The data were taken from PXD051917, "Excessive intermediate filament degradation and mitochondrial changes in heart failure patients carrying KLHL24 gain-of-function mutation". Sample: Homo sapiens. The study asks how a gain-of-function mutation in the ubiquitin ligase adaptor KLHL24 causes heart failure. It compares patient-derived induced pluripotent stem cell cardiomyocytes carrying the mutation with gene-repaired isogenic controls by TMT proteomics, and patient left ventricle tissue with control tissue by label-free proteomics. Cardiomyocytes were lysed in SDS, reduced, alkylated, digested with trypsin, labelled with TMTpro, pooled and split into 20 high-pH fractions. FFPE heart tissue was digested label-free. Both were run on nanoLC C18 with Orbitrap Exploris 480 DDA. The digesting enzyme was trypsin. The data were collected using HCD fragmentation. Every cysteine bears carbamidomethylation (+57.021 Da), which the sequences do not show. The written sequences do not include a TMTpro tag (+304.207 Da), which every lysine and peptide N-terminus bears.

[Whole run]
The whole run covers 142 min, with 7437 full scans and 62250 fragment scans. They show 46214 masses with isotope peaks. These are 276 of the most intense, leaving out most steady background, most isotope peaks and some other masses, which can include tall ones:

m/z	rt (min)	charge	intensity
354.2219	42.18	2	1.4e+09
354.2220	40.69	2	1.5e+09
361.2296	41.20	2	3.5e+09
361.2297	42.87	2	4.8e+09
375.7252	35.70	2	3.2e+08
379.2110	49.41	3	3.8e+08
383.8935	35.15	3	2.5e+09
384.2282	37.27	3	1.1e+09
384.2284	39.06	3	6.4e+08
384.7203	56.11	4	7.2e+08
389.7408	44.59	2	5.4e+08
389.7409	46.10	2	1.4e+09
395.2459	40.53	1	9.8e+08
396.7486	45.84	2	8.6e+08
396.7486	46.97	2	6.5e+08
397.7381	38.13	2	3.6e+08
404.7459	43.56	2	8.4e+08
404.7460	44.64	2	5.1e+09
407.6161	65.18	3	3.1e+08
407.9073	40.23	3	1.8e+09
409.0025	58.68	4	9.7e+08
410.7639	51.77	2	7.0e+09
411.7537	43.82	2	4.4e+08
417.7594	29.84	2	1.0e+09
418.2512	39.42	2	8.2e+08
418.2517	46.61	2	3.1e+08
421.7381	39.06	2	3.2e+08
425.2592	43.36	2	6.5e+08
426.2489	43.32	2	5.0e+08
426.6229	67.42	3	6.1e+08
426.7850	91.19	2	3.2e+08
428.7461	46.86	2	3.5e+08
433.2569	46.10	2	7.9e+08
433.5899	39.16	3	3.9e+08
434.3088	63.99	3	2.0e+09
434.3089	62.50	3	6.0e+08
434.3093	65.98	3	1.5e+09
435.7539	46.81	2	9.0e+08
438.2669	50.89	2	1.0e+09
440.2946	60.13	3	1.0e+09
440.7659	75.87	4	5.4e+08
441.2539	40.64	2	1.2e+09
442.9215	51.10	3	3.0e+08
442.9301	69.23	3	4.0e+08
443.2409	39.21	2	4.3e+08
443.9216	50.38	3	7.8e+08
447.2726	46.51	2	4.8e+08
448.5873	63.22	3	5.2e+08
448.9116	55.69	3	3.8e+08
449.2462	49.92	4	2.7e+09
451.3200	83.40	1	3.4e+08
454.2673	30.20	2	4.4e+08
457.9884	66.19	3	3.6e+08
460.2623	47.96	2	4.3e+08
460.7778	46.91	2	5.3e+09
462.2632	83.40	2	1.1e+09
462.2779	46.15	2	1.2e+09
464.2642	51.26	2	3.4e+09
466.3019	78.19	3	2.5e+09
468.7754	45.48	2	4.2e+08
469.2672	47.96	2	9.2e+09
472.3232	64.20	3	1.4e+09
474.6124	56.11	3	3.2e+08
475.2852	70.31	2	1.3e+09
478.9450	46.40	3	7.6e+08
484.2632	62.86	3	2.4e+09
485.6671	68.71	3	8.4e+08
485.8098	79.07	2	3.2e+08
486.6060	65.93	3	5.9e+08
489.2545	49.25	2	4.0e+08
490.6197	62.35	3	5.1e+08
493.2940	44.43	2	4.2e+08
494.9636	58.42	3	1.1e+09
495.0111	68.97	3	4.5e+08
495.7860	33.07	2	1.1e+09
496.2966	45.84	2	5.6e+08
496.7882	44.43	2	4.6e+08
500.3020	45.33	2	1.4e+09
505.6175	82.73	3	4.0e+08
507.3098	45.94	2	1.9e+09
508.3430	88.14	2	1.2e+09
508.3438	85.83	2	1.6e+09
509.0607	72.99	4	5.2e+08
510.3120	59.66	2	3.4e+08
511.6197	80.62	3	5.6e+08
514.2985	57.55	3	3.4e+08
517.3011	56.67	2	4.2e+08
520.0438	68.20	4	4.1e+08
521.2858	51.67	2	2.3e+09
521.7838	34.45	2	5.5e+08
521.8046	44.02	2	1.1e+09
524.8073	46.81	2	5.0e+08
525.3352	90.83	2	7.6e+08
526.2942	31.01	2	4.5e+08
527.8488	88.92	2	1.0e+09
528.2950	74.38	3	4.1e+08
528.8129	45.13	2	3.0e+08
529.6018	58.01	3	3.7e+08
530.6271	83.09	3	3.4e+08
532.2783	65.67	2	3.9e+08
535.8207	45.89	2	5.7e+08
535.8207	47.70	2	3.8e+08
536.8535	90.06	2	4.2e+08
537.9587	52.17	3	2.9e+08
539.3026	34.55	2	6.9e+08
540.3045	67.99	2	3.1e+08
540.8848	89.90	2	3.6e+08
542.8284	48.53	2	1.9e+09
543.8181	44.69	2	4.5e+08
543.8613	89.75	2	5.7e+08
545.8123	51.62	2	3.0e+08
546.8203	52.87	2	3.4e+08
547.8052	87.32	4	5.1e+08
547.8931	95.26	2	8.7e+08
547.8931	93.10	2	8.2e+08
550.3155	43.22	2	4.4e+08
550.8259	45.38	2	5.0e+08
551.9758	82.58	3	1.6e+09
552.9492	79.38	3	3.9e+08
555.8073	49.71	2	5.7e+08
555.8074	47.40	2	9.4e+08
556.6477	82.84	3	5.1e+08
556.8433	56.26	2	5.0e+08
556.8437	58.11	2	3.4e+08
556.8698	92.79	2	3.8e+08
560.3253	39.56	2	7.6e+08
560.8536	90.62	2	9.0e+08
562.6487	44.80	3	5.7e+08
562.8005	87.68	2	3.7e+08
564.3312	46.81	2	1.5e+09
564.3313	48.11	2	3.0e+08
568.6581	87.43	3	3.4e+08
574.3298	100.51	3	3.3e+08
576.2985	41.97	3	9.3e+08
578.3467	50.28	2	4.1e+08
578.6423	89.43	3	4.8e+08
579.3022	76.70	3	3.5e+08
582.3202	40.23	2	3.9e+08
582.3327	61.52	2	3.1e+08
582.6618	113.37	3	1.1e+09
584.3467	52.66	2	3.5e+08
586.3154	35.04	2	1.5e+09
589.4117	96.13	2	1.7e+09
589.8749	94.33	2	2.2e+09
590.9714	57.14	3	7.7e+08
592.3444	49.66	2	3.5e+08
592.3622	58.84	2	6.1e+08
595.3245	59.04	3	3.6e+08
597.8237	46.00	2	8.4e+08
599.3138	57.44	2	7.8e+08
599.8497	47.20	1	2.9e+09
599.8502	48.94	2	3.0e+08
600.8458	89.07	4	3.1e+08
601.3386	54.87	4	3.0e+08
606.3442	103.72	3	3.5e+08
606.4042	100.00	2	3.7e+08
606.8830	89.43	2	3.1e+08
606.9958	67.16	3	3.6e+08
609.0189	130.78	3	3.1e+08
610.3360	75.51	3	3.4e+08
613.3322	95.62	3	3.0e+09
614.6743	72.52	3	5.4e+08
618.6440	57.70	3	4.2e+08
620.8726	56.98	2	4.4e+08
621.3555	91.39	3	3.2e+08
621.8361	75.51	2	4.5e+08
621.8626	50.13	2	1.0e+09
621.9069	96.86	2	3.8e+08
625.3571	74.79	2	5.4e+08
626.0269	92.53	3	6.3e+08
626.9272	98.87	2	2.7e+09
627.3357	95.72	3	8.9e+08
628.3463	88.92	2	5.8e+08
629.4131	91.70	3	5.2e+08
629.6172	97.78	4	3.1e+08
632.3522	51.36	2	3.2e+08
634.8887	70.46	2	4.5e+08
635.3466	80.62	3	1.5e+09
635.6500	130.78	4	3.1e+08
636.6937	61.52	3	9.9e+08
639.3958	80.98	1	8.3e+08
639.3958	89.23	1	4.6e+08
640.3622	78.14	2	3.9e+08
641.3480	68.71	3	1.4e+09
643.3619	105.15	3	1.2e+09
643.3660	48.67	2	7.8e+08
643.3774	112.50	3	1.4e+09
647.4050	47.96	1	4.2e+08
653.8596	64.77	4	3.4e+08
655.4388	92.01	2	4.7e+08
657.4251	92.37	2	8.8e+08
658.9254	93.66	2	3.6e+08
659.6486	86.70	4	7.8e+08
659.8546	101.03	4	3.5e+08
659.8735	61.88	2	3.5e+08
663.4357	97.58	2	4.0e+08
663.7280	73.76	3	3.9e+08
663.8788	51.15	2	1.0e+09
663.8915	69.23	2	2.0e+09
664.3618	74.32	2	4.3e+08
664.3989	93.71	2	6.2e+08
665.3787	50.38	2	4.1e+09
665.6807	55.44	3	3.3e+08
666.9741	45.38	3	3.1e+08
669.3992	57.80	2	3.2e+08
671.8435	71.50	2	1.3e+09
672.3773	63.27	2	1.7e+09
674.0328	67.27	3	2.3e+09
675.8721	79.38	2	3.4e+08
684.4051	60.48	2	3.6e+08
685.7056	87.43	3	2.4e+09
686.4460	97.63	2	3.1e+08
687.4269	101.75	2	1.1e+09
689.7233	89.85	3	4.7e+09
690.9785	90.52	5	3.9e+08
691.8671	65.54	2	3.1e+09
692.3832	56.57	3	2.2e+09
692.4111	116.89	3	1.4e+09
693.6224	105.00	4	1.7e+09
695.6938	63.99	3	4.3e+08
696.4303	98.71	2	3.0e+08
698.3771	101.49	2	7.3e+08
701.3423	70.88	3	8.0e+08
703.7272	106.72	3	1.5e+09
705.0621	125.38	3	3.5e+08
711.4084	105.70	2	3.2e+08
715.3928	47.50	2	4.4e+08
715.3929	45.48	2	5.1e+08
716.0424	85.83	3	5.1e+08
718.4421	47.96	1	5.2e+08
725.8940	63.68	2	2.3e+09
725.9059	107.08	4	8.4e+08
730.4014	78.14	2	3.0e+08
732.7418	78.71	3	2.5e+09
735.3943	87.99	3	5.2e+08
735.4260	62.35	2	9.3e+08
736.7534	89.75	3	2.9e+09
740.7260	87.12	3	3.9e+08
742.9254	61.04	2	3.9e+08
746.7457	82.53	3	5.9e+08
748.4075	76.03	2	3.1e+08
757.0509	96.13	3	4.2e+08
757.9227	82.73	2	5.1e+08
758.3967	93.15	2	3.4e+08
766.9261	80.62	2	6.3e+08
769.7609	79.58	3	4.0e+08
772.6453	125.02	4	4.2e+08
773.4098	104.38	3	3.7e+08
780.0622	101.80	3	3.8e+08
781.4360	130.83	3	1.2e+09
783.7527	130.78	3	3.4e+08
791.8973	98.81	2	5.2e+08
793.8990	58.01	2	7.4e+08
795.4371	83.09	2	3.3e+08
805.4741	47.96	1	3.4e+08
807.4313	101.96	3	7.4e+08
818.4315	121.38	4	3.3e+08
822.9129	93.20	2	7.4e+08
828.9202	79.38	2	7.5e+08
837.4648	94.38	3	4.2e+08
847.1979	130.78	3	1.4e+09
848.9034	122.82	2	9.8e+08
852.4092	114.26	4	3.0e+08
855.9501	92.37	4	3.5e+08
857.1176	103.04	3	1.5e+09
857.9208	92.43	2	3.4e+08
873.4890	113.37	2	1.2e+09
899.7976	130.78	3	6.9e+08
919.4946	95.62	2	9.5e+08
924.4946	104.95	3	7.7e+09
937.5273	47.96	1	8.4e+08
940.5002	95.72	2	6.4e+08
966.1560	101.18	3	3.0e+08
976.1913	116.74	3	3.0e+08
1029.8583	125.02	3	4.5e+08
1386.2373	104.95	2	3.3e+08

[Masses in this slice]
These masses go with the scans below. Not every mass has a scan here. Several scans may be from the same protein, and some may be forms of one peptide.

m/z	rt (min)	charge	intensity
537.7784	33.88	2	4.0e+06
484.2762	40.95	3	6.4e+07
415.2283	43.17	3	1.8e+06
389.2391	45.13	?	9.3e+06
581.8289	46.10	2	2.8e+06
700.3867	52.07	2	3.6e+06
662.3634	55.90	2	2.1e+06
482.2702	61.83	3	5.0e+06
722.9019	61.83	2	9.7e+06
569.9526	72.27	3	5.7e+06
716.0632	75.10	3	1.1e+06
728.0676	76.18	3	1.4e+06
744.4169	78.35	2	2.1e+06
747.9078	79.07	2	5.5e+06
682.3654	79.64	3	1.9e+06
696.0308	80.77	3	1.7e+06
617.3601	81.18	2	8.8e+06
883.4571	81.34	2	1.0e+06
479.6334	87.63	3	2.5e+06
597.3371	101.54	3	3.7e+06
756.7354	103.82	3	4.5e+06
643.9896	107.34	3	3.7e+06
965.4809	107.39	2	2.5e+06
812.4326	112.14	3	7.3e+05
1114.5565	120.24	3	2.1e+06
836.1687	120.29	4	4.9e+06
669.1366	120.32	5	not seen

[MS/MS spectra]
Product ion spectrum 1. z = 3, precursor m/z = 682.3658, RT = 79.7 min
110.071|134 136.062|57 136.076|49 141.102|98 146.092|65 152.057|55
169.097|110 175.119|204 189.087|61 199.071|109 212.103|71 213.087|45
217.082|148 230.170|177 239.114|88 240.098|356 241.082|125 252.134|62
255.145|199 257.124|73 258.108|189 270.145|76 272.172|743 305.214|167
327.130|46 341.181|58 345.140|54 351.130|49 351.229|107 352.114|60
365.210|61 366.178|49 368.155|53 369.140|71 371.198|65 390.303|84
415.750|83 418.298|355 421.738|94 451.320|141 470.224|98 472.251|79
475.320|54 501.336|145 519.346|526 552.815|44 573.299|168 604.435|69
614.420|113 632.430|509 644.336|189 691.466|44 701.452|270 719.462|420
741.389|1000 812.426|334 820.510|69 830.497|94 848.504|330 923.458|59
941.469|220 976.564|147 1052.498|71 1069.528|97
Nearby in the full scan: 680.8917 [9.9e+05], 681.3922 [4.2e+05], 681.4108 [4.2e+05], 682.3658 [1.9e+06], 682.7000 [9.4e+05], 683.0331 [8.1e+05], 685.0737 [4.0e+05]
Ranked matches:
- LTLSEQQEAPATAEPR - 0.99
Protein: Rho GTPase-activating protein SYDE1 (SYDE1, Q6ZW31)
Fragment assignments: 141.102 (internal AP-CO), 169.097 (internal AP), 175.119 (y1+), 189.087 (internal SE-CO), 199.071 (internal SE-H2O), 217.082 (internal SE), 240.098 (internal EQ-H2O), 252.134 (internal PAT-H2O), 255.145 (y2-NH3+), 257.124 (internal QQ), 258.108 (internal EQ), 270.145 (internal PAT), 272.172 (y2+), 305.214 (intact tag), 327.130 (internal SEQ-H2O), 341.181 (internal APAT), 345.140 (internal SEQ), 371.198 (y7++), 390.303 (a1+), 418.298 (b1+), 470.224 (internal PATAE), 472.251 (y4+), 501.336 (b2-H2O+), 519.346 (b2+), 573.299 (y5+), 604.435 (a3+), 614.420 (b3-H2O+), 632.430 (b3+), 644.336 (y6+), 691.466 (a4+), 701.452 (b4-H2O+), 719.462 (b4+), 741.389 (y7+), 812.426 (y8+), 820.510 (a5+), 830.497 (b5-H2O+), 848.504 (b5+), 923.458 (y9-H2O+), 941.469 (y9+), 976.564 (b6+), 1052.498 (y10-NH3+), 1069.528 (y10+)

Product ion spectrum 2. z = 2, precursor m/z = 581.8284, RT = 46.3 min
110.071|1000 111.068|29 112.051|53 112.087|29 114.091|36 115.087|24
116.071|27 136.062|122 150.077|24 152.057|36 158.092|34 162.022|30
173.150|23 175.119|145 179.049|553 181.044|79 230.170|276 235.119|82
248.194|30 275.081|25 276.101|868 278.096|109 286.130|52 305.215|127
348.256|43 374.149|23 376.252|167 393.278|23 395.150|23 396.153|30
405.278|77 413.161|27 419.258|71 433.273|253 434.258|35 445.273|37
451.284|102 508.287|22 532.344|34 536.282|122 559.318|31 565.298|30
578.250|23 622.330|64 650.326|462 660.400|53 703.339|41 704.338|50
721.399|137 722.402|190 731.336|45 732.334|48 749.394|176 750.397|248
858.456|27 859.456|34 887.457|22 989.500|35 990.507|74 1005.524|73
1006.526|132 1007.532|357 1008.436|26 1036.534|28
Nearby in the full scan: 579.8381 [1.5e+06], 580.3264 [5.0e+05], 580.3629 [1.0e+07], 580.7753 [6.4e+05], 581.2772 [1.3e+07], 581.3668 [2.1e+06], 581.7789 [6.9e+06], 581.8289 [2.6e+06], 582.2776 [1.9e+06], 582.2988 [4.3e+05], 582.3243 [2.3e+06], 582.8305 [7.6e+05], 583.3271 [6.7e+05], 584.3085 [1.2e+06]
Ranked matches:
- NLQAQER - 0.85
Protein: Maestro heat-like repeat-containing protein family member 1 (MROH1, Q8NDA8)
Fragment assignments: 112.087 (immonium R-NH3), 158.092 (y1-NH3+), 175.119 (y1+), 305.215 (intact tag), 419.258 (b1+), 532.344 (b2+), 660.400 (b3+)

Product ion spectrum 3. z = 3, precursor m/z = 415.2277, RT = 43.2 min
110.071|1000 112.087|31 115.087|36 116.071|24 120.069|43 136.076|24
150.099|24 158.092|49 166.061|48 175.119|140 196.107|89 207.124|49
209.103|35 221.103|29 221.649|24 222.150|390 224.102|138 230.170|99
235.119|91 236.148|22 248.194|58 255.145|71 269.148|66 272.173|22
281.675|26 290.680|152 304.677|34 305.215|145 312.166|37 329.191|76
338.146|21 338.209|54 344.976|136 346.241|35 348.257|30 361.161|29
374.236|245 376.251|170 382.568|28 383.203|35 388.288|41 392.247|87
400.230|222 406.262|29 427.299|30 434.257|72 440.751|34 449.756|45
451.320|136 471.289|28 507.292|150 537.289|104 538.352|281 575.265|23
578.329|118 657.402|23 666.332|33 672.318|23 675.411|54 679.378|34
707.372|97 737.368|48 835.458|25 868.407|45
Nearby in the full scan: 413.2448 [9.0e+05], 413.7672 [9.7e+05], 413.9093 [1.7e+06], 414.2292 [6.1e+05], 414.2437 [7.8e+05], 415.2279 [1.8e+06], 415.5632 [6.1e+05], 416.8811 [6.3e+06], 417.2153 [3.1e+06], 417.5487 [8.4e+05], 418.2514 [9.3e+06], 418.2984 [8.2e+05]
Ranked matches:
- AMAEHAGPR - 0.90
Protein: Maestro heat-like repeat-containing protein family member 1 (MROH1, Q8NDA8)
Fragment assignments: 110.071 (immonium H), 112.087 (immonium R-NH3), 158.092 (y1-NH3+), 175.119 (y1+), 209.103 (internal HA), 255.145 (y2-NH3+), 269.148 (y5++), 272.173 (y2+), 305.215 (intact tag), 312.166 (y3-NH3+), 329.191 (y3+), 338.146 (internal AEH), 348.257 (a1+), 376.251 (b1+), 383.203 (y4-NH3+), 400.230 (y4+), 507.292 (b2+), 537.289 (y5+), 578.329 (b3+), 666.332 (y6+), 679.378 (a4+), 707.372 (b4+), 737.368 (y7+), 868.407 (y8+)

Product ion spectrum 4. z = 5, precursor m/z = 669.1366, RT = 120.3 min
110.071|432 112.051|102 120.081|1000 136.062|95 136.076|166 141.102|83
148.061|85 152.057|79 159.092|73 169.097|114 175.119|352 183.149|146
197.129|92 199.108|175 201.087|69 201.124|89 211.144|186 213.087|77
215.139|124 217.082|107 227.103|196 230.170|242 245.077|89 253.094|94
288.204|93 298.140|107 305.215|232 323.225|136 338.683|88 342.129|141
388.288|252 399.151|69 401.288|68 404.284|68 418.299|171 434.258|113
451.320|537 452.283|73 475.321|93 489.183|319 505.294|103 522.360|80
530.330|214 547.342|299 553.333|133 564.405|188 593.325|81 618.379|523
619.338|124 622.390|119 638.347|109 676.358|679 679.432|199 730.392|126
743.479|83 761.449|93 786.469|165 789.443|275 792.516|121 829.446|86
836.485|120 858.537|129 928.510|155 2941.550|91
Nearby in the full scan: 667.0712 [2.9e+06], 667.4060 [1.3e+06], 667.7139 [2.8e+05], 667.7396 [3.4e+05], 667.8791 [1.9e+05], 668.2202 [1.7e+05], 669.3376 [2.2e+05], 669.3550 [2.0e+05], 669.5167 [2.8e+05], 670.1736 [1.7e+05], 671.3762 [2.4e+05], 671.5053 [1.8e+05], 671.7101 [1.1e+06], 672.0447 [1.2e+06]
Ranked matches:
- EANGLPIMESNCFDPSKIQLPEDE - 0.90
Protein: NADH dehydrogenase [ubiquinone] 1 beta subcomplex subunit 11, mitochondrial (NDUFB11, Q9NX14)
Fragment assignments: 120.081 (immonium F), 148.061 (y1+), 245.077 (y2-H2O+), 305.215 (intact tag), 342.129 (internal PED), 434.258 (b1+), 452.283 (internal IQLP), 489.183 (y4+), 505.294 (b2+), 619.338 (b3+), 676.358 (b4+), 761.449 (a5+), 789.443 (b5+), 858.537 (internal PSKIQ)

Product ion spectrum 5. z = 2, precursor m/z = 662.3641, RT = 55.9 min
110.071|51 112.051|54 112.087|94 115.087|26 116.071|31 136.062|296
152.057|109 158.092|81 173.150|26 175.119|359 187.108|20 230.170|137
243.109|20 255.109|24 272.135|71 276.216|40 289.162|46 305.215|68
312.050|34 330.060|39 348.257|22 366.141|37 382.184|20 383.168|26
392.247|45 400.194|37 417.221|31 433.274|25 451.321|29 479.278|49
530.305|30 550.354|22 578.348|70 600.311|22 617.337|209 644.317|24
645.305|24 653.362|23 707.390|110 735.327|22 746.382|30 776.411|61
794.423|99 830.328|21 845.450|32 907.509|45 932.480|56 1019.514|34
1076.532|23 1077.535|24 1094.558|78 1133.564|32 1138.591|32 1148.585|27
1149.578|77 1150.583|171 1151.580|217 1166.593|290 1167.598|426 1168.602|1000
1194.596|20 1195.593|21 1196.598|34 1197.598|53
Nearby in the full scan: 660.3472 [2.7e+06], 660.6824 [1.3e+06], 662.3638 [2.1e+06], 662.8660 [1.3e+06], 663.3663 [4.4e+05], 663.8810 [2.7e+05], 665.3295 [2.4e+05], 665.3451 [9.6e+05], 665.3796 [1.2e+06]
Ranked matches:
- SSVESLQNR - 0.99
Protein: TNF receptor-associated factor 3 (TRAF3, Q13114)
Fragment assignments: 112.087 (immonium R-NH3), 158.092 (y1-NH3+), 175.119 (y1+), 272.135 (y2-NH3+), 289.162 (y2+), 305.215 (intact tag), 392.247 (b1+), 400.194 (y3-NH3+), 417.221 (y3+), 479.278 (b2+), 530.305 (y4+), 550.354 (a3+), 578.348 (b3+), 600.311 (y5-NH3+), 617.337 (y5+), 653.362 (p-H2O++), 707.390 (b4+), 746.382 (y6+), 776.411 (b5-H2O+), 794.423 (b5+), 845.450 (y7+), 907.509 (b6+), 932.480 (y8+)

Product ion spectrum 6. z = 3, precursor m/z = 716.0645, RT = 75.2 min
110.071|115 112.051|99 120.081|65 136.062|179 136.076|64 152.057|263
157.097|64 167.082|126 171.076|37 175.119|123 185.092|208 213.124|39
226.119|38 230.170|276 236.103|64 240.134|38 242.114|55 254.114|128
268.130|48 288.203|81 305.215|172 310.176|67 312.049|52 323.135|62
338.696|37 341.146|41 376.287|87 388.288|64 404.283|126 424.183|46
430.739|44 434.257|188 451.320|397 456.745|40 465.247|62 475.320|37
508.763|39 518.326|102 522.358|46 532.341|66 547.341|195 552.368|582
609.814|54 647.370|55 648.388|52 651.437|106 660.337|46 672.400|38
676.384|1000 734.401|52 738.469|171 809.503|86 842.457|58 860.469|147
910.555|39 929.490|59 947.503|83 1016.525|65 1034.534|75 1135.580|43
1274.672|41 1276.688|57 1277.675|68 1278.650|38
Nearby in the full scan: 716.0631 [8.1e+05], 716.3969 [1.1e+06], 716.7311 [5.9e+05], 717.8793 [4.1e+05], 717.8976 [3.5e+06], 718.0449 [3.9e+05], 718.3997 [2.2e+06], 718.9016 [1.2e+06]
Ranked matches:
- EIEPSSSTTTASVTK - 0.99
Protein: Cardiomyopathy-associated protein 5 (CMYA5, Q8N3K9)
Fragment assignments: 157.097 (internal PS-CO), 167.082 (internal PS-H2O), 185.092 (internal PS), 305.215 (intact tag), 434.257 (b1+), 451.320 (y1+), 547.341 (b2+), 552.368 (y2+), 648.388 (a3+), 651.437 (y3+), 676.384 (b3+), 738.469 (y4+), 809.503 (y5+), 842.457 (b5-H2O+), 860.469 (b5+), 910.555 (y6+), 929.490 (b6-H2O+), 947.503 (b6+), 1016.525 (b7-H2O+), 1034.534 (b7+), 1135.580 (b8+)

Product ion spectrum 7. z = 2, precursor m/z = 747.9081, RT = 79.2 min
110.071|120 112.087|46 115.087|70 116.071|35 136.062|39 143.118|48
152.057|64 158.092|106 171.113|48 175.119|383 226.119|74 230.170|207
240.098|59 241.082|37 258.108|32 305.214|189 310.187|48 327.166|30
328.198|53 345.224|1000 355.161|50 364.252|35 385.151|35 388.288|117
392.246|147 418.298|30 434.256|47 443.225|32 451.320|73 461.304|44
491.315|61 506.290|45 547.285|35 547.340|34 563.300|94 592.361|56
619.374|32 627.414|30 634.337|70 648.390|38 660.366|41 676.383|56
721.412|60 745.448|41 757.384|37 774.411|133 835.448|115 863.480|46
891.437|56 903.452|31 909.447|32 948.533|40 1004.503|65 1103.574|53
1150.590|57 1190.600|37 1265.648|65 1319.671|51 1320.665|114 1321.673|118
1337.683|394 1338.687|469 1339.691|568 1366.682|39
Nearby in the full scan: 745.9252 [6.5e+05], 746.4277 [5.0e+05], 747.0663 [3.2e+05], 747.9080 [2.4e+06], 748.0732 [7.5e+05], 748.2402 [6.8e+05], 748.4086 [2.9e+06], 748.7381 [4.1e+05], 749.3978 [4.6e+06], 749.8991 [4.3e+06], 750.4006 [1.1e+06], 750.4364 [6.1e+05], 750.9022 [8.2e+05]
Ranked matches:
- SVTENLSDGLR - 0.99
Protein: ATP-binding cassette sub-family B member 10, mitochondrial (ABCB10, Q9NRK6)
Fragment assignments: 112.087 (immonium R-NH3), 158.092 (y1-NH3+), 175.119 (y1+), 305.214 (intact tag), 328.198 (y3-NH3+), 345.224 (y3+), 364.252 (a1+), 392.246 (b1+), 443.225 (y4-NH3+), 491.315 (b2+), 547.285 (y5+), 592.361 (b3+), 660.366 (y6+), 721.412 (b4+), 757.384 (y7-NH3+), 774.411 (y7+), 835.448 (b5+), 903.452 (y8+), 948.533 (b6+), 1004.503 (y9+), 1103.574 (y10+), 1150.590 (b8+)

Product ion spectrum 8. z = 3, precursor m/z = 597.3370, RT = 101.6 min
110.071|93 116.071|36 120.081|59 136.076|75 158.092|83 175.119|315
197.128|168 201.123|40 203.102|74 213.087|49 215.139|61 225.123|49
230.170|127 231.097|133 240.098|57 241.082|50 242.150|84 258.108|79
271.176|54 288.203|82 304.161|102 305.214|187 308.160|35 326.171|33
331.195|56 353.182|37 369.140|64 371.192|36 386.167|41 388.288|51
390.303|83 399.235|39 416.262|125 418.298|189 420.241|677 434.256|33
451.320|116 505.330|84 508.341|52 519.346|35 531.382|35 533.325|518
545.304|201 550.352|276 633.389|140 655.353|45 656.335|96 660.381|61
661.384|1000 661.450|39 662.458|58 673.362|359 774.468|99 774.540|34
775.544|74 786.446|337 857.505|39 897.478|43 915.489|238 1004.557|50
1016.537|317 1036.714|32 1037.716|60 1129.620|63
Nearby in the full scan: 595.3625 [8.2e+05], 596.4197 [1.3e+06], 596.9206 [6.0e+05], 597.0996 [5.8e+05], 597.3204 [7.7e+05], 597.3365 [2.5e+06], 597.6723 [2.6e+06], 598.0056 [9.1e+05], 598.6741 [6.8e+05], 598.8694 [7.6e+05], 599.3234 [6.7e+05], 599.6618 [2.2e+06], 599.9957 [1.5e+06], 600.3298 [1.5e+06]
Ranked matches:
- DLQITEIQEQLR - 0.99
Protein: BRCA1-associated protein (BRAP, Q7Z569)
Fragment assignments: 158.092 (y1-NH3+), 175.119 (y1+), 197.128 (internal IT-H2O), 203.102 (internal TE-CO), 213.087 (internal TE-H2O), 215.139 (internal IT), 231.097 (internal TE), 240.098 (internal QE-H2O), 242.150 (internal LQ), 258.108 (internal QE), 271.176 (y2-NH3+), 288.203 (y2+), 305.214 (intact tag), 353.182 (internal EIQ-H2O), 371.192 (internal EIQ), 386.167 (internal QEQ), 399.235 (y3-NH3+), 416.262 (y3+), 420.241 (b1+), 505.330 (a2+), 533.325 (b2+), 545.304 (y4+), 633.389 (a3+), 655.353 (y5-H2O+), 656.335 (y5-NH3+), 661.384 (b3+), 673.362 (y5+), 774.468 (b4+), 786.446 (y6+), 857.505 (b5-H2O+), 897.478 (y7-H2O+), 915.489 (y7+), 1004.557 (b6+), 1016.537 (y8+), 1129.620 (y9+)

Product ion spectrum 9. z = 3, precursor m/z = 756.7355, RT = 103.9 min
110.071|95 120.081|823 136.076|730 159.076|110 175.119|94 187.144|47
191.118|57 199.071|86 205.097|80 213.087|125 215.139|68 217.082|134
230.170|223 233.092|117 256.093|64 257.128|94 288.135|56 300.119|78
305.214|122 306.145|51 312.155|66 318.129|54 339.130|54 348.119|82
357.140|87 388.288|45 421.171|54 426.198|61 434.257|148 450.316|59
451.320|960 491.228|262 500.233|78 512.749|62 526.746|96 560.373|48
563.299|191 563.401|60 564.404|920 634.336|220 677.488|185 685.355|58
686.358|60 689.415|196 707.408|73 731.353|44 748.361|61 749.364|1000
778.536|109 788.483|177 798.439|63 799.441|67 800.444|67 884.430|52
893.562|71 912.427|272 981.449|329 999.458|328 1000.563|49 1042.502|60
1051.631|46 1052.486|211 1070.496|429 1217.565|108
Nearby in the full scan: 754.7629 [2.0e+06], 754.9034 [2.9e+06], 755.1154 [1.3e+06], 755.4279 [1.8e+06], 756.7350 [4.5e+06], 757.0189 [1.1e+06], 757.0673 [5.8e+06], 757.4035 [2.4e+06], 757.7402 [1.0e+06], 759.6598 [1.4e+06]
Ranked matches:
- EEADYSAFGTDTLIK - 0.99
Protein: Partitioning defective 6 homolog beta (PARD6B, Q9BYG5)
Fragment assignments: 120.081 (immonium F), 136.076 (immonium Y), 159.076 (internal SA), 187.144 (internal TL-CO), 199.071 (internal TD-H2O), 205.097 (internal FG), 215.139 (internal TL), 217.082 (internal TD), 288.135 (internal SAF-H2O), 300.119 (internal TDT-H2O), 305.214 (intact tag), 306.145 (internal SAF), 318.129 (internal TDT), 421.171 (internal FGTD), 434.257 (b1+), 451.320 (y1+), 563.299 (b2+), 564.404 (y2+), 634.336 (b3+), 677.488 (y3+), 731.353 (b4-H2O+), 749.364 (b4+), 778.536 (y4+), 884.430 (a5+), 893.562 (y5+), 912.427 (b5+), 981.449 (b6-H2O+), 999.458 (b6+), 1042.502 (a7+), 1051.631 (y7+), 1052.486 (b7-H2O+), 1070.496 (b7+), 1217.565 (b8+)

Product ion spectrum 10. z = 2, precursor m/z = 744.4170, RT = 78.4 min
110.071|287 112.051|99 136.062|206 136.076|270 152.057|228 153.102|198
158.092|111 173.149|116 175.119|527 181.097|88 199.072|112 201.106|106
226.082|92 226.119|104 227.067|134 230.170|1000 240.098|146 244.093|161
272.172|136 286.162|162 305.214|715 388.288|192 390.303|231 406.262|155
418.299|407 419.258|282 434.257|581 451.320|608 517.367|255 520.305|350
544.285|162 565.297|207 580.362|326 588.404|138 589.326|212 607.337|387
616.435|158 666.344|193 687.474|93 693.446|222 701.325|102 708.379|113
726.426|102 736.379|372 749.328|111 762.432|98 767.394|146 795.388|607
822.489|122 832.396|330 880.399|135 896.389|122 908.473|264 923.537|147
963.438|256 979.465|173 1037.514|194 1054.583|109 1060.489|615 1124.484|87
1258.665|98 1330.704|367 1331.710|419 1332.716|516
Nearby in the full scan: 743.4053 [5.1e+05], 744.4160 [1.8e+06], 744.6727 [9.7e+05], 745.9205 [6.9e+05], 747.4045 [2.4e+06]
Ranked matches:
- EMTEIEK - 0.99
Protein: ATP-binding cassette sub-family B member 10, mitochondrial (ABCB10, Q9NRK6)
Fragment assignments: 305.214 (intact tag), 406.262 (a1+), 434.257 (b1+), 451.320 (y1+), 565.297 (b2+), 580.362 (y2+), 666.344 (b3+), 693.446 (y3+), 767.394 (a4+), 795.388 (b4+), 822.489 (y4+), 908.473 (b5+), 923.537 (y5+), 1037.514 (b6+), 1054.583 (y6+)

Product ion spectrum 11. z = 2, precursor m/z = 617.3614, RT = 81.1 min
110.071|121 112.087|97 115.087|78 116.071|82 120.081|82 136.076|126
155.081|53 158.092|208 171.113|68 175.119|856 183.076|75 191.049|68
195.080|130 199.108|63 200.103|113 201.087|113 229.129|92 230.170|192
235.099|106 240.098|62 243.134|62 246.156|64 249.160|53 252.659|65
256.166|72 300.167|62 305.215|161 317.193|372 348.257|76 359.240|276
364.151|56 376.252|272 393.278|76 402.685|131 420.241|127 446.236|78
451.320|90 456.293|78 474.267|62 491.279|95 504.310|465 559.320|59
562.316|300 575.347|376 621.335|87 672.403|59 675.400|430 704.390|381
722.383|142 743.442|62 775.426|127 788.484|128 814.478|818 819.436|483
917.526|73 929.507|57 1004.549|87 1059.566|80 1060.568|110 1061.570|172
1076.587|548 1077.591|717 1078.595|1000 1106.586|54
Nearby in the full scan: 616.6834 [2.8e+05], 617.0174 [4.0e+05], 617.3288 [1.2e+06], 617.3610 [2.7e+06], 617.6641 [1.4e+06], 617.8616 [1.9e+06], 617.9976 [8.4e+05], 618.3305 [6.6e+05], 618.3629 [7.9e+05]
Ranked matches:
- DAALLEAAR - 0.99
Protein: Mitochondrial disaggregase (CLPB, Q9H078)
Fragment assignments: 112.087 (immonium R-NH3), 158.092 (y1-NH3+), 175.119 (y1+), 229.129 (y2-NH3+), 246.156 (y2+), 256.166 (internal AAL), 300.167 (y3-NH3+), 305.215 (intact tag), 317.193 (y3+), 420.241 (b1+), 446.236 (y4+), 491.279 (b2+), 559.320 (y5+), 562.316 (b3+), 672.403 (y6+), 675.400 (b4+), 743.442 (y7+), 788.484 (b5+), 814.478 (y8+), 917.526 (b6+)
Probable second peptide in the scan: AQAEAQQPTFDALR, charge 3, m/z 617.33; its peaks: 359.240 (y3+), 474.267 (y4+), 504.310 (b2+), 575.347 (b3+), 621.335 (y5+), 704.390 (b4+), 722.383 (y6+), 775.426 (b5+), 819.436 (y7+)

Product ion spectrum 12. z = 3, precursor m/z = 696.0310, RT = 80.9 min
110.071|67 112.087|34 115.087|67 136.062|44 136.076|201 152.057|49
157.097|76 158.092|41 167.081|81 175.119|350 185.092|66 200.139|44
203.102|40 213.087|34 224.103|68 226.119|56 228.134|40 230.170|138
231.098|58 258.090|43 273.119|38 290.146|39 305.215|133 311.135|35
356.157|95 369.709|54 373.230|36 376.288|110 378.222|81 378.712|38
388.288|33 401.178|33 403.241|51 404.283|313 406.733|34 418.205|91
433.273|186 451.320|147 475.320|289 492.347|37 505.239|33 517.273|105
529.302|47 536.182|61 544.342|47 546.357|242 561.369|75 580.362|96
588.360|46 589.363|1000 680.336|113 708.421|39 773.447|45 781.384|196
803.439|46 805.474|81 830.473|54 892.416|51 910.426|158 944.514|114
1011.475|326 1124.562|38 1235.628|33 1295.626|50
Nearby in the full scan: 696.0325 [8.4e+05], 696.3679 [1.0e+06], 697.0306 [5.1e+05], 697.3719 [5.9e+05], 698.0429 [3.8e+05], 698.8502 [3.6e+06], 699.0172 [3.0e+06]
Ranked matches:
- QLPCYDEAPQEK - 0.99
Protein: Maestro heat-like repeat-containing protein family member 1 (MROH1, Q8NDA8)
Fragment assignments: 136.076 (immonium Y), 305.215 (intact tag), 403.241 (y4++), 433.273 (b1+), 451.320 (y1+), 546.357 (b2+), 580.362 (y2+), 708.421 (y3+), 803.439 (b4+), 805.474 (y4+)

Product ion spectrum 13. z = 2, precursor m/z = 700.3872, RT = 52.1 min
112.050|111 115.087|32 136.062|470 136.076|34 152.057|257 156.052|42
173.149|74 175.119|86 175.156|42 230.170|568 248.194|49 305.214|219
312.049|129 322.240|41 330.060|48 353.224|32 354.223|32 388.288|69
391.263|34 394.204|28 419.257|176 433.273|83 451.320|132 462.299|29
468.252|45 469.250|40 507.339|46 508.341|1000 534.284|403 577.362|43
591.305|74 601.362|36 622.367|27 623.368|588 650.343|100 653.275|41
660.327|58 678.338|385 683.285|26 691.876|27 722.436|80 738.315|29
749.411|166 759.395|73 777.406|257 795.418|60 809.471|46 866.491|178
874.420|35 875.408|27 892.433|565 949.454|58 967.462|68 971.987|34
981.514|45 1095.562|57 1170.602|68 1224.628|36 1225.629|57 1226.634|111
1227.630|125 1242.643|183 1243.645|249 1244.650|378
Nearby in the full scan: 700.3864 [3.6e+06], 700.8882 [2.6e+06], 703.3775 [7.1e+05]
Ranked matches:
- NDGSVDGK - 0.75
Fragment assignments: 305.214 (intact tag), 391.263 (a1+), 419.257 (b1+), 451.320 (y1+), 508.341 (y2+), 534.284 (b2+), 591.305 (b3+), 623.368 (y3+), 650.343 (a4+), 660.327 (b4-H2O+), 678.338 (b4+), 691.876 (p-NH3++), 722.436 (y4+), 749.411 (a5+), 759.395 (b5-H2O+), 777.406 (b5+), 809.471 (y5+), 866.491 (y6+), 874.420 (b6-H2O+), 875.408 (b6-NH3+), 892.433 (b6+), 949.454 (b7+), 981.514 (y7+)

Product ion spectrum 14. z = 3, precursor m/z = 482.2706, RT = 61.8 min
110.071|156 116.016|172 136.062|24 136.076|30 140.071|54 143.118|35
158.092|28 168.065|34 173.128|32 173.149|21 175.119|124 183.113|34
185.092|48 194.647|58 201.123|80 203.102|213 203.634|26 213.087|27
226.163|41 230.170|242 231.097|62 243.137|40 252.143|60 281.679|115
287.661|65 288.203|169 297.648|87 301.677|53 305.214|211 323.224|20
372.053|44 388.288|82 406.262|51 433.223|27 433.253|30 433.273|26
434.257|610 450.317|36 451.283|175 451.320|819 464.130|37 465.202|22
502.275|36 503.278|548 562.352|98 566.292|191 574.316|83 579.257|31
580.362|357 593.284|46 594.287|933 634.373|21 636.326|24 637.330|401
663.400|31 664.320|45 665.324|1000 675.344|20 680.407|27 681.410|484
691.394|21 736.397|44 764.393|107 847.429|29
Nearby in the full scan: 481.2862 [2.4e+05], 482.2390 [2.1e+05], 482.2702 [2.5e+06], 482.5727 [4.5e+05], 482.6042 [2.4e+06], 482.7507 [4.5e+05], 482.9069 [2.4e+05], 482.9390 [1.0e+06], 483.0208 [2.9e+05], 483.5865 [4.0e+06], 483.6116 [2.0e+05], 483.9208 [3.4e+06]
Ranked matches:
- ECAVTEK - 0.99
Protein: Follistatin-related protein 1 (FSTL1, Q12841)
Fragment assignments: 173.128 (internal VT-CO), 183.113 (internal VT-H2O), 201.123 (internal VT), 203.102 (internal TE-CO), 213.087 (internal TE-H2O), 226.163 (y1++), 231.097 (internal TE), 281.679 (y2-H2O++), 305.214 (intact tag), 406.262 (a1+), 434.257 (b1+), 451.320 (y1+), 562.352 (y2-H2O+), 566.292 (a2+), 580.362 (y2+), 594.287 (b2+), 637.330 (a3+), 663.400 (y3-H2O+), 665.324 (b3+), 681.410 (y3+), 736.397 (a4+), 764.393 (b4+), 847.429 (b5-H2O+)

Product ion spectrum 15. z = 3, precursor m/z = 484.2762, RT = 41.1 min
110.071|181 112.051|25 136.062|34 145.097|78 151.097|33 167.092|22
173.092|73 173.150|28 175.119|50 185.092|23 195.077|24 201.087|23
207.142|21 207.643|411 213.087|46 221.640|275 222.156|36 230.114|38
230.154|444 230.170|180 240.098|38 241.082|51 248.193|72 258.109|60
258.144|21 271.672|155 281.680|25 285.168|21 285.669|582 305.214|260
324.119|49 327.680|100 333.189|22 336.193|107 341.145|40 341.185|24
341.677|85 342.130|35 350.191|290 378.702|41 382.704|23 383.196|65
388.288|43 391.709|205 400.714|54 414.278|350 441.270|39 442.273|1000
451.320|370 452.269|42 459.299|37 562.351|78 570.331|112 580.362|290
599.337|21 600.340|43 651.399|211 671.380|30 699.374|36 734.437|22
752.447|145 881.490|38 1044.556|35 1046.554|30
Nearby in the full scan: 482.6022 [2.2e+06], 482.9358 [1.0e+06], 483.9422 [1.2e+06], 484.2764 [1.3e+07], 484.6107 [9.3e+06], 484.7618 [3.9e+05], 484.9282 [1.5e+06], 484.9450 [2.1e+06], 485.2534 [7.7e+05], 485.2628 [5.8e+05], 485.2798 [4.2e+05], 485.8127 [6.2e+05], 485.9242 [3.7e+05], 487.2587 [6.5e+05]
Ranked matches:
- HQETAEK - 0.99
Protein: Follistatin-related protein 1 (FSTL1, Q12841)
Fragment assignments: 110.071 (immonium H), 145.097 (internal TA-CO), 173.092 (internal TA), 201.087 (internal AE), 221.640 (b1++), 230.114 (internal QE-CO), 240.098 (internal QE-H2O), 258.109 (internal QE), 281.680 (y2-H2O++), 285.669 (b2++), 305.214 (intact tag), 341.185 (b3-H2O++), 341.677 (b3-NH3++), 350.191 (b3++), 391.709 (b4-H2O++), 400.714 (b4++), 414.278 (a1+), 442.273 (b1+), 451.320 (y1+), 562.351 (y2-H2O+), 570.331 (b2+), 580.362 (y2+), 651.399 (y3+), 671.380 (a3+), 699.374 (b3+), 734.437 (y4-H2O+), 752.447 (y4+), 881.490 (y5+)

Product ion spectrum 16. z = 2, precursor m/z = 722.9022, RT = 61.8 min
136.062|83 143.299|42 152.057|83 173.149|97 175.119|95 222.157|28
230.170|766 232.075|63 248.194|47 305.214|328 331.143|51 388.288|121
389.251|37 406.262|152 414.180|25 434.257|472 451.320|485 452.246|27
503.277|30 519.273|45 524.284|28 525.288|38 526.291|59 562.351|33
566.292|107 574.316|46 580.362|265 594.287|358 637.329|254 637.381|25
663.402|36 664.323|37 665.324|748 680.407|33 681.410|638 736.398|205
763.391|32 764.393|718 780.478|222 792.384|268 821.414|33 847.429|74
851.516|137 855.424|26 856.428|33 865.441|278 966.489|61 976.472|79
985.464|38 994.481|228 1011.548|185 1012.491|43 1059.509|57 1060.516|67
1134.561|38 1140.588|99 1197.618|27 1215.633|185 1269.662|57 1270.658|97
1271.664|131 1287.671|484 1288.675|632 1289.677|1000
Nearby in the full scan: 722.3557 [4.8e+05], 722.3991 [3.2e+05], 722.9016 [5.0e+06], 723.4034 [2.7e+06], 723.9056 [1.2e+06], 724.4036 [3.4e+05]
The same neutral mass as scan 14, at another charge and at about the same time. The peaks in common include scan 14's b1+, b2+, b3+, b4+, y1+, y2+ and y3+.
Ranked matches:
- ECAVTEK - 0.99
Protein: Follistatin-related protein 1 (FSTL1, Q12841)
Fragment assignments: 232.075 (internal CA), 305.214 (intact tag), 331.143 (internal CAV), 406.262 (a1+), 434.257 (b1+), 451.320 (y1+), 562.351 (y2-H2O+), 566.292 (a2+), 580.362 (y2+), 594.287 (b2+), 637.329 (a3+), 663.402 (y3-H2O+), 665.324 (b3+), 681.410 (y3+), 736.398 (a4+), 764.393 (b4+), 780.478 (y4+), 847.429 (b5-H2O+), 851.516 (y5+), 865.441 (b5+), 966.489 (a6+), 976.472 (b6-H2O+), 994.481 (b6+), 1011.548 (y6+)

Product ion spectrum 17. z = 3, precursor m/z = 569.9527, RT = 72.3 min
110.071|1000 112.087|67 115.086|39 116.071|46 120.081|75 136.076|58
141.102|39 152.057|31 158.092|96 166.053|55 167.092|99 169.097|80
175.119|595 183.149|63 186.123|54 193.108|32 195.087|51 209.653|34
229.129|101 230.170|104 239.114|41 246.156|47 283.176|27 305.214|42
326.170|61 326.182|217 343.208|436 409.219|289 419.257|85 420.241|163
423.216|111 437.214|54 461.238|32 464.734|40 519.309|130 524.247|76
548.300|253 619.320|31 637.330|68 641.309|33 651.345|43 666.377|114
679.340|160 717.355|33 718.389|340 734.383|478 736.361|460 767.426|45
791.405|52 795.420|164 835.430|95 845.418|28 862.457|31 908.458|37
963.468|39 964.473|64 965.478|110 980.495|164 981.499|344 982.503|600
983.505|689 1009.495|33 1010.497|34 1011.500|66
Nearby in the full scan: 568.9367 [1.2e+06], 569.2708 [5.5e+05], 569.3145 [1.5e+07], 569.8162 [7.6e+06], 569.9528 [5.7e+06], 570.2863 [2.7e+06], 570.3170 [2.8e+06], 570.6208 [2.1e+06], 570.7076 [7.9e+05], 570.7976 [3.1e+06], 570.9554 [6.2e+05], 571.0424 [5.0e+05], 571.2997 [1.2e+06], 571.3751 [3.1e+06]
Ranked matches:
- NEMGHTPLDYAR - 0.99
Protein: Mitochondrial disaggregase (CLPB, Q9H078)
Fragment assignments: 110.071 (immonium H), 112.087 (immonium R-NH3), 136.076 (immonium Y), 158.092 (y1-NH3+), 167.092 (internal GH-CO), 175.119 (y1+), 195.087 (internal GH), 229.129 (y2-NH3+), 239.114 (internal HT), 246.156 (y2+), 305.214 (intact tag), 326.170 (internal PLD), 409.219 (y3+), 419.257 (b1+), 437.214 (b5++), 524.247 (y4+), 548.300 (b2+), 619.320 (y5-H2O+), 637.330 (y5+), 641.309 (b9-H2O++), 651.345 (a3+), 679.340 (b3+), 717.355 (y6-NH3+), 734.383 (y6+), 736.361 (b4+), 835.430 (y7+), 1011.500 (y9-H2O+)
Probable second peptide in the scan: DVFEPAR, charge 2, m/z 569.31; its peaks: 343.208 (y3+), 519.309 (b2+), 666.377 (b3+), 718.389 (y6+), 795.420 (b4+)

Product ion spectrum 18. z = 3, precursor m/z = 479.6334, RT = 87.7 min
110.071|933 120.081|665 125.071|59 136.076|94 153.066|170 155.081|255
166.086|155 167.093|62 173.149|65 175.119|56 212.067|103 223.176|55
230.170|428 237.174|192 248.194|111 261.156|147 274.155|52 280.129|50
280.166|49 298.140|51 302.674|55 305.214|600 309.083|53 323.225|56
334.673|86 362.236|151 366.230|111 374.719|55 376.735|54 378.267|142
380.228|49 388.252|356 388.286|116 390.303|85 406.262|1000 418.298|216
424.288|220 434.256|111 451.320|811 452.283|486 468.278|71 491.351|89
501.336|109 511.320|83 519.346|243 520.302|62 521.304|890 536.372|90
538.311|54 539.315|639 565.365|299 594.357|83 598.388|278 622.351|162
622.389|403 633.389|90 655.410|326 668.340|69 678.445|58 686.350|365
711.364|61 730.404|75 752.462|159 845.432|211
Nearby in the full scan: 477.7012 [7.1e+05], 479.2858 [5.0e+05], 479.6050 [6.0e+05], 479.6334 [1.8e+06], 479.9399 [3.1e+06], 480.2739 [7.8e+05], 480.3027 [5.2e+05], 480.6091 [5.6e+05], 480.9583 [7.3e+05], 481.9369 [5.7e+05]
Ranked matches:
- LFGHLNK - 0.90
Protein: Maestro heat-like repeat-containing protein family member 1 (MROH1, Q8NDA8)
Fragment assignments: 110.071 (immonium H), 120.081 (immonium F), 305.214 (intact tag), 380.228 (b4++), 390.303 (a1+), 418.298 (b1+), 451.320 (y1+), 565.365 (b2+), 622.389 (b3+), 678.445 (y3+)

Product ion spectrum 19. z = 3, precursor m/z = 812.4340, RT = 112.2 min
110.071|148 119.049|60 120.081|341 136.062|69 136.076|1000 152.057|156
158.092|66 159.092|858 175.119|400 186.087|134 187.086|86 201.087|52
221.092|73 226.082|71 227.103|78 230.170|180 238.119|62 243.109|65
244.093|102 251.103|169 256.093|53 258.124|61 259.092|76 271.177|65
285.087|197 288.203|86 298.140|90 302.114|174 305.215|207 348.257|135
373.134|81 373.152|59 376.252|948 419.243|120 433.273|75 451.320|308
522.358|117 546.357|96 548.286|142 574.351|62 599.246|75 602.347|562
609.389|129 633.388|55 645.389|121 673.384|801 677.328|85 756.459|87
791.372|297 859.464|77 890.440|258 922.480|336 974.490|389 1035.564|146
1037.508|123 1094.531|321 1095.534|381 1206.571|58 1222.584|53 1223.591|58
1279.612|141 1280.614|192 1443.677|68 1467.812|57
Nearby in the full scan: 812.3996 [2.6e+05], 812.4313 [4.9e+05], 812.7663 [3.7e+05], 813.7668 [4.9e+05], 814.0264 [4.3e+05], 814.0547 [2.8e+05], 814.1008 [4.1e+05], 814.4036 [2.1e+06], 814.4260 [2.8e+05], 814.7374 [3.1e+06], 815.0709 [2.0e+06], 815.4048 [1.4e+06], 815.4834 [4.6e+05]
Ranked matches:
- QISSSDILDSAEEFSAK - 0.90
Protein: Centrosomal protein of 192 kDa (CEP192, Q8TEP8)
Fragment assignments: 120.081 (immonium F), 305.215 (intact tag), 433.273 (b1+), 451.320 (y1+), 522.358 (y2+), 546.357 (b2+), 609.389 (y3+), 633.388 (b3+), 756.459 (y4+), 922.480 (b6+), 1035.564 (b7+)

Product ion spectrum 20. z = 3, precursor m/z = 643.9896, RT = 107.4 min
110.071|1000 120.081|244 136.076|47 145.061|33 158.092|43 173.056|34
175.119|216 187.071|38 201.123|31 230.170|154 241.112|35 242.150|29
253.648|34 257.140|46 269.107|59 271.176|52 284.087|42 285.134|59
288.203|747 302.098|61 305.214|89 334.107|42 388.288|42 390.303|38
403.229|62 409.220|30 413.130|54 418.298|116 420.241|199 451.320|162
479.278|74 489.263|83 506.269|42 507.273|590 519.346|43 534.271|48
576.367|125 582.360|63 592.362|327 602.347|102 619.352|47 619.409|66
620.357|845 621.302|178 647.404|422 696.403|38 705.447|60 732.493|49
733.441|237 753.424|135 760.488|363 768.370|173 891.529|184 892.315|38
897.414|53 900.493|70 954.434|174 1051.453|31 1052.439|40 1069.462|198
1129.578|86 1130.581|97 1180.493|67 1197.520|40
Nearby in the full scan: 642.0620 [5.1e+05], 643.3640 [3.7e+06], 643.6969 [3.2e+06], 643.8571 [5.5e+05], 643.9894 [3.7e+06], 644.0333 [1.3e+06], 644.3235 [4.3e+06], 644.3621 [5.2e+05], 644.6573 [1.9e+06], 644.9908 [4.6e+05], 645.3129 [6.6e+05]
Ranked matches:
- DSLLQDGEFSMDLR - 0.99
Protein: Profilin-1 (PFN1, P07737)
Fragment assignments: 120.081 (immonium F), 145.061 (internal DG-CO), 158.092 (y1-NH3+), 173.056 (internal DG), 175.119 (y1+), 187.071 (internal GE), 201.123 (internal SL), 242.150 (internal LQ), 271.176 (y2-NH3+), 284.087 (internal DGE-H2O), 288.203 (y2+), 302.098 (internal DGE), 305.214 (intact tag), 334.107 (internal SMD), 403.229 (y3+), 420.241 (b1+), 479.278 (a2+), 489.263 (b2-H2O+), 507.273 (b2+), 534.271 (y4+), 592.362 (a3+), 602.347 (b3-H2O+), 620.357 (b3+), 621.302 (y5+), 705.447 (a4+), 733.441 (b4+), 768.370 (y6+), 897.414 (y7+), 954.434 (y8+), 1051.453 (y9-H2O+), 1052.439 (y9-NH3+), 1069.462 (y9+), 1180.493 (y10-NH3+), 1197.520 (y10+)
Probable second peptide in the scan: LTGAIMHFGNMK, charge 3, m/z 643.36; its peaks: 451.320 (y1+), 519.346 (b2+), 576.367 (b3+), 582.360 (y2+), 647.404 (b4+), 696.403 (y3+), 753.424 (y4+), 760.488 (b5+), 891.529 (b6+), 900.493 (y5+)

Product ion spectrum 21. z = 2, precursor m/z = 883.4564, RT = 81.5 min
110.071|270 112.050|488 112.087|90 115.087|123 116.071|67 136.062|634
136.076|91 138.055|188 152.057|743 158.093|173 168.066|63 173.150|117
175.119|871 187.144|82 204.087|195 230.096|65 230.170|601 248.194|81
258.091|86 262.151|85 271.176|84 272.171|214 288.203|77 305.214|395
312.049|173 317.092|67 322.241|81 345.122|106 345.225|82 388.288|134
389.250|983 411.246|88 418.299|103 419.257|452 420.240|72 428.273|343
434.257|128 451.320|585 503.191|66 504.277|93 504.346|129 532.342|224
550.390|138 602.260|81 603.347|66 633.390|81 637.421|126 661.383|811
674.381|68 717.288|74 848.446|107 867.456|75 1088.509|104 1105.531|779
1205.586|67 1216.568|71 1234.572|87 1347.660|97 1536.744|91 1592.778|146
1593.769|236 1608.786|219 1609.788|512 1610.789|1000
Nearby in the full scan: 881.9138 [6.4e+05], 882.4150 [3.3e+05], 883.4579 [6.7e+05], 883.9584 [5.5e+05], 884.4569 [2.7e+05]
Ranked matches:
- NLEPCSSAVDTLR - 0.99
Protein: Maestro heat-like repeat-containing protein family member 1 (MROH1, Q8NDA8)
Fragment assignments: 112.087 (immonium R-NH3), 158.093 (y1-NH3+), 175.119 (y1+), 271.176 (y2-NH3+), 288.203 (y2+), 305.214 (intact tag), 345.122 (internal PCS), 389.250 (y3+), 419.257 (b1+), 503.191 (internal PCSSA), 504.277 (y4+), 504.346 (a2+), 532.342 (b2+), 602.260 (internal PCSSAV), 603.347 (y5+), 633.390 (a3+), 661.383 (b3+), 674.381 (y6+), 848.446 (y8+), 1088.509 (y10-NH3+), 1105.531 (y10+), 1216.568 (y11-H2O+), 1234.572 (y11+), 1347.660 (y12+)

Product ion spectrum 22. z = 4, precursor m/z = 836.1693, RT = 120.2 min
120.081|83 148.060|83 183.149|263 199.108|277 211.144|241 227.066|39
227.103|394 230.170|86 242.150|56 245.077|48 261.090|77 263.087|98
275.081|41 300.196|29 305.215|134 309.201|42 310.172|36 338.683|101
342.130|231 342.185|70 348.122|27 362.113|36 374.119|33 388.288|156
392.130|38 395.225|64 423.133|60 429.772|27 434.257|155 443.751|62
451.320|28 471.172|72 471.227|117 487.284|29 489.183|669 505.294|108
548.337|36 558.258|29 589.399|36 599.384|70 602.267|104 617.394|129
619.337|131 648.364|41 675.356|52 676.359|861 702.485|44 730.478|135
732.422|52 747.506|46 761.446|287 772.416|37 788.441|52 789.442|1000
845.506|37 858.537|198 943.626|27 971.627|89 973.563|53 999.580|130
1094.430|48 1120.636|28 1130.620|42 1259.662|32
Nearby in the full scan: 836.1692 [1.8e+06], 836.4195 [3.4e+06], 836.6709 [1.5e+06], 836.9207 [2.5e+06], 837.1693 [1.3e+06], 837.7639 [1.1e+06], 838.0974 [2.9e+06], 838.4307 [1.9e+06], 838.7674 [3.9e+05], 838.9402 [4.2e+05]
The same neutral mass as scan 4, in a different charge state and at about the same time. The peaks in common include scan 4's b1+, b2+, b3+, b4+, b5+, y1+ and y4+.
Ranked matches:
- EANGLPIMESNCFDPSKIQLPEDE - 0.99
Protein: NADH dehydrogenase [ubiquinone] 1 beta subcomplex subunit 11, mitochondrial (NDUFB11, Q9NX14)
Fragment assignments: 120.081 (immonium F), 148.060 (y1+), 183.149 (internal LP-CO), 199.108 (internal PE-CO), 211.144 (internal LP), 227.103 (internal PE), 242.150 (internal IQ), 245.077 (y2-H2O+), 261.090 (internal ME), 263.087 (y2+), 275.081 (internal NC), 305.215 (intact tag), 342.130 (internal PED), 342.185 (internal PIM), 348.122 (internal MES), 362.113 (internal SNC), 374.119 (y3-H2O+), 392.130 (y3+), 423.133 (internal CFD), 434.257 (b1+), 471.172 (y4-H2O+), 471.227 (internal PIME), 487.284 (b2-H2O+), 489.183 (y4+), 505.294 (b2+), 558.258 (internal PIMES), 599.384 (internal PSK-H2O), 602.267 (y5+), 617.394 (internal PSK), 619.337 (b3+), 648.364 (a4+), 676.359 (b4+), 730.478 (internal PSKI), 732.422 (internal DPSK), 761.446 (a5+), 772.416 (b5-NH3+), 789.442 (b5+), 858.537 (internal PSKIQ), 971.627 (internal PSKIQL), 999.580 (b7+), 1130.620 (b8+), 1259.662 (b9+)

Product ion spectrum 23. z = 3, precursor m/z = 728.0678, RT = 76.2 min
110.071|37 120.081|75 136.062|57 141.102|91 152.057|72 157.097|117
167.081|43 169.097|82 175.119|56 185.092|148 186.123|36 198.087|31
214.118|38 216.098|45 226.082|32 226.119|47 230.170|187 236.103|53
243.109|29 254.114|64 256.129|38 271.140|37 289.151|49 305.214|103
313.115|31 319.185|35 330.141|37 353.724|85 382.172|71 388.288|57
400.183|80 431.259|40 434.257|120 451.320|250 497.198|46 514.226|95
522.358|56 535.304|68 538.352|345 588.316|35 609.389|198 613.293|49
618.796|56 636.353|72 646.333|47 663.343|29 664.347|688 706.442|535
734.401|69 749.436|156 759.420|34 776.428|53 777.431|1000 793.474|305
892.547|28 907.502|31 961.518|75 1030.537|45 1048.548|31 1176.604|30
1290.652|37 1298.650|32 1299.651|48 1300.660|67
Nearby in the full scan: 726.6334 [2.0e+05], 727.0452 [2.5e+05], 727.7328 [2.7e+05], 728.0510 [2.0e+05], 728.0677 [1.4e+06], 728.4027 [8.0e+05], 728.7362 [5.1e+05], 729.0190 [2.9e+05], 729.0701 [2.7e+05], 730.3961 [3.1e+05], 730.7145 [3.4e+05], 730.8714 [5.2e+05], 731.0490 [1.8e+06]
Ranked matches:
- ETELPSSQNVSPASK - 0.99
Protein: Cardiomyopathy-associated protein 5 (CMYA5, Q8N3K9)
Fragment assignments: 141.102 (internal PA-CO), 157.097 (internal PS-CO), 167.081 (internal PS-H2O), 169.097 (internal PA), 185.092 (internal PS), 186.123 (internal NV-CO), 198.087 (internal SQ-H2O), 214.118 (internal NV), 216.098 (internal SQ), 243.109 (internal QN), 256.129 (internal SPA), 305.214 (intact tag), 330.141 (internal SQN), 353.724 (y4++), 400.183 (internal PSSQ), 434.257 (b1+), 451.320 (y1+), 514.226 (internal PSSQN), 535.304 (b2+), 538.352 (y2+), 609.389 (y3+), 613.293 (internal PSSQNV), 636.353 (a3+), 646.333 (b3-H2O+), 664.347 (b3+), 706.442 (y4+), 749.436 (a4+), 759.420 (b4-H2O+), 777.431 (b4+), 793.474 (y5+), 892.547 (y6+), 961.518 (b6+), 1030.537 (b7-H2O+), 1048.548 (b7+), 1176.604 (b8+), 1290.652 (b9+)

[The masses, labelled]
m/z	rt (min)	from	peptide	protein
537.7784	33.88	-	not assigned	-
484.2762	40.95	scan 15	HQETAEK	FSTL1
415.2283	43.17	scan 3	AMAEHAGPR	MROH1
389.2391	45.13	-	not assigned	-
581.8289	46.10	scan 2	NLQAQER	MROH1
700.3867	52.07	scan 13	NDGSVDGK (uncertain)	-
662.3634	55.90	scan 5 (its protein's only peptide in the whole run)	SSVESLQNR	TRAF3 (rests on one peptide)
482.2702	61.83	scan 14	ECAVTEK	FSTL1
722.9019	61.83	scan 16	ECAVTEK	FSTL1
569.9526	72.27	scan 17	NEMGHTPLDYAR	CLPB
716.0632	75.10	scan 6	EIEPSSSTTTASVTK	CMYA5
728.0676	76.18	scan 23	ETELPSSQNVSPASK	CMYA5
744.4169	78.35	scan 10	EMTEIEK	ABCB10
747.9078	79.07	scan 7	SVTENLSDGLR	ABCB10
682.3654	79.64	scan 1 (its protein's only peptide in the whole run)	LTLSEQQEAPATAEPR	SYDE1 (rests on one peptide)
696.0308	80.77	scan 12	QLPCYDEAPQEK	MROH1
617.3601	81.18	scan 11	DAALLEAAR	CLPB
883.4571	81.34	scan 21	NLEPCSSAVDTLR	MROH1
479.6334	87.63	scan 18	LFGHLNK	MROH1
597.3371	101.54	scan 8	DLQITEIQEQLR	BRAP
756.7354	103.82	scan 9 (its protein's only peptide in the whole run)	EEADYSAFGTDTLIK	PARD6B (rests on one peptide)
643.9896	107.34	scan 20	DSLLQDGEFSMDLR	PFN1
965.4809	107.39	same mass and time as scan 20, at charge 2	DSLLQDGEFSMDLR	PFN1
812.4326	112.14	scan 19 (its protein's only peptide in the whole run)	QISSSDILDSAEEFSAK	CEP192 (rests on one peptide)
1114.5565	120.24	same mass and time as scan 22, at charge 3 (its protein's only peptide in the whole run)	EANGLPIMESNCFDPSKIQLPEDE	NDUFB11 (rests on one peptide)
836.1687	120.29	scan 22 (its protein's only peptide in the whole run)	EANGLPIMESNCFDPSKIQLPEDE	NDUFB11 (rests on one peptide)
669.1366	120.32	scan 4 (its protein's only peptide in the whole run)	EANGLPIMESNCFDPSKIQLPEDE	NDUFB11 (rests on one peptide)

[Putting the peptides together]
- Scans 2, 3, 12, 18 and 21: 5 peptides of Maestro heat-like repeat-containing protein family member 1 (MROH1, Q8NDA8). These scans cover residues 634-645, 1242-1248, 1259-1271, 1311-1319 and 1472-1478 of its 1641 residues.
- Scans 6 and 23: 2 peptides of Cardiomyopathy-associated protein 5 (CMYA5, Q8N3K9). These scans cover residues 1346-1360 and 1541-1555 of its 4069 residues.
- Scans 7 and 10: 2 peptides of ATP-binding cassette sub-family B member 10, mitochondrial (ABCB10, Q9NRK6). These scans cover residues 285-295 and 370-376 of its 738 residues.
- Scans 11 and 17: 2 peptides of Mitochondrial disaggregase (CLPB, Q9H078). These scans cover residues 135-143 and 296-307 of its 707 residues.
- Scans 14, 15 and 16: 2 peptides of Follistatin-related protein 1 (FSTL1, Q12841). These scans cover residues 41-47 and 293-299 of its 308 residues.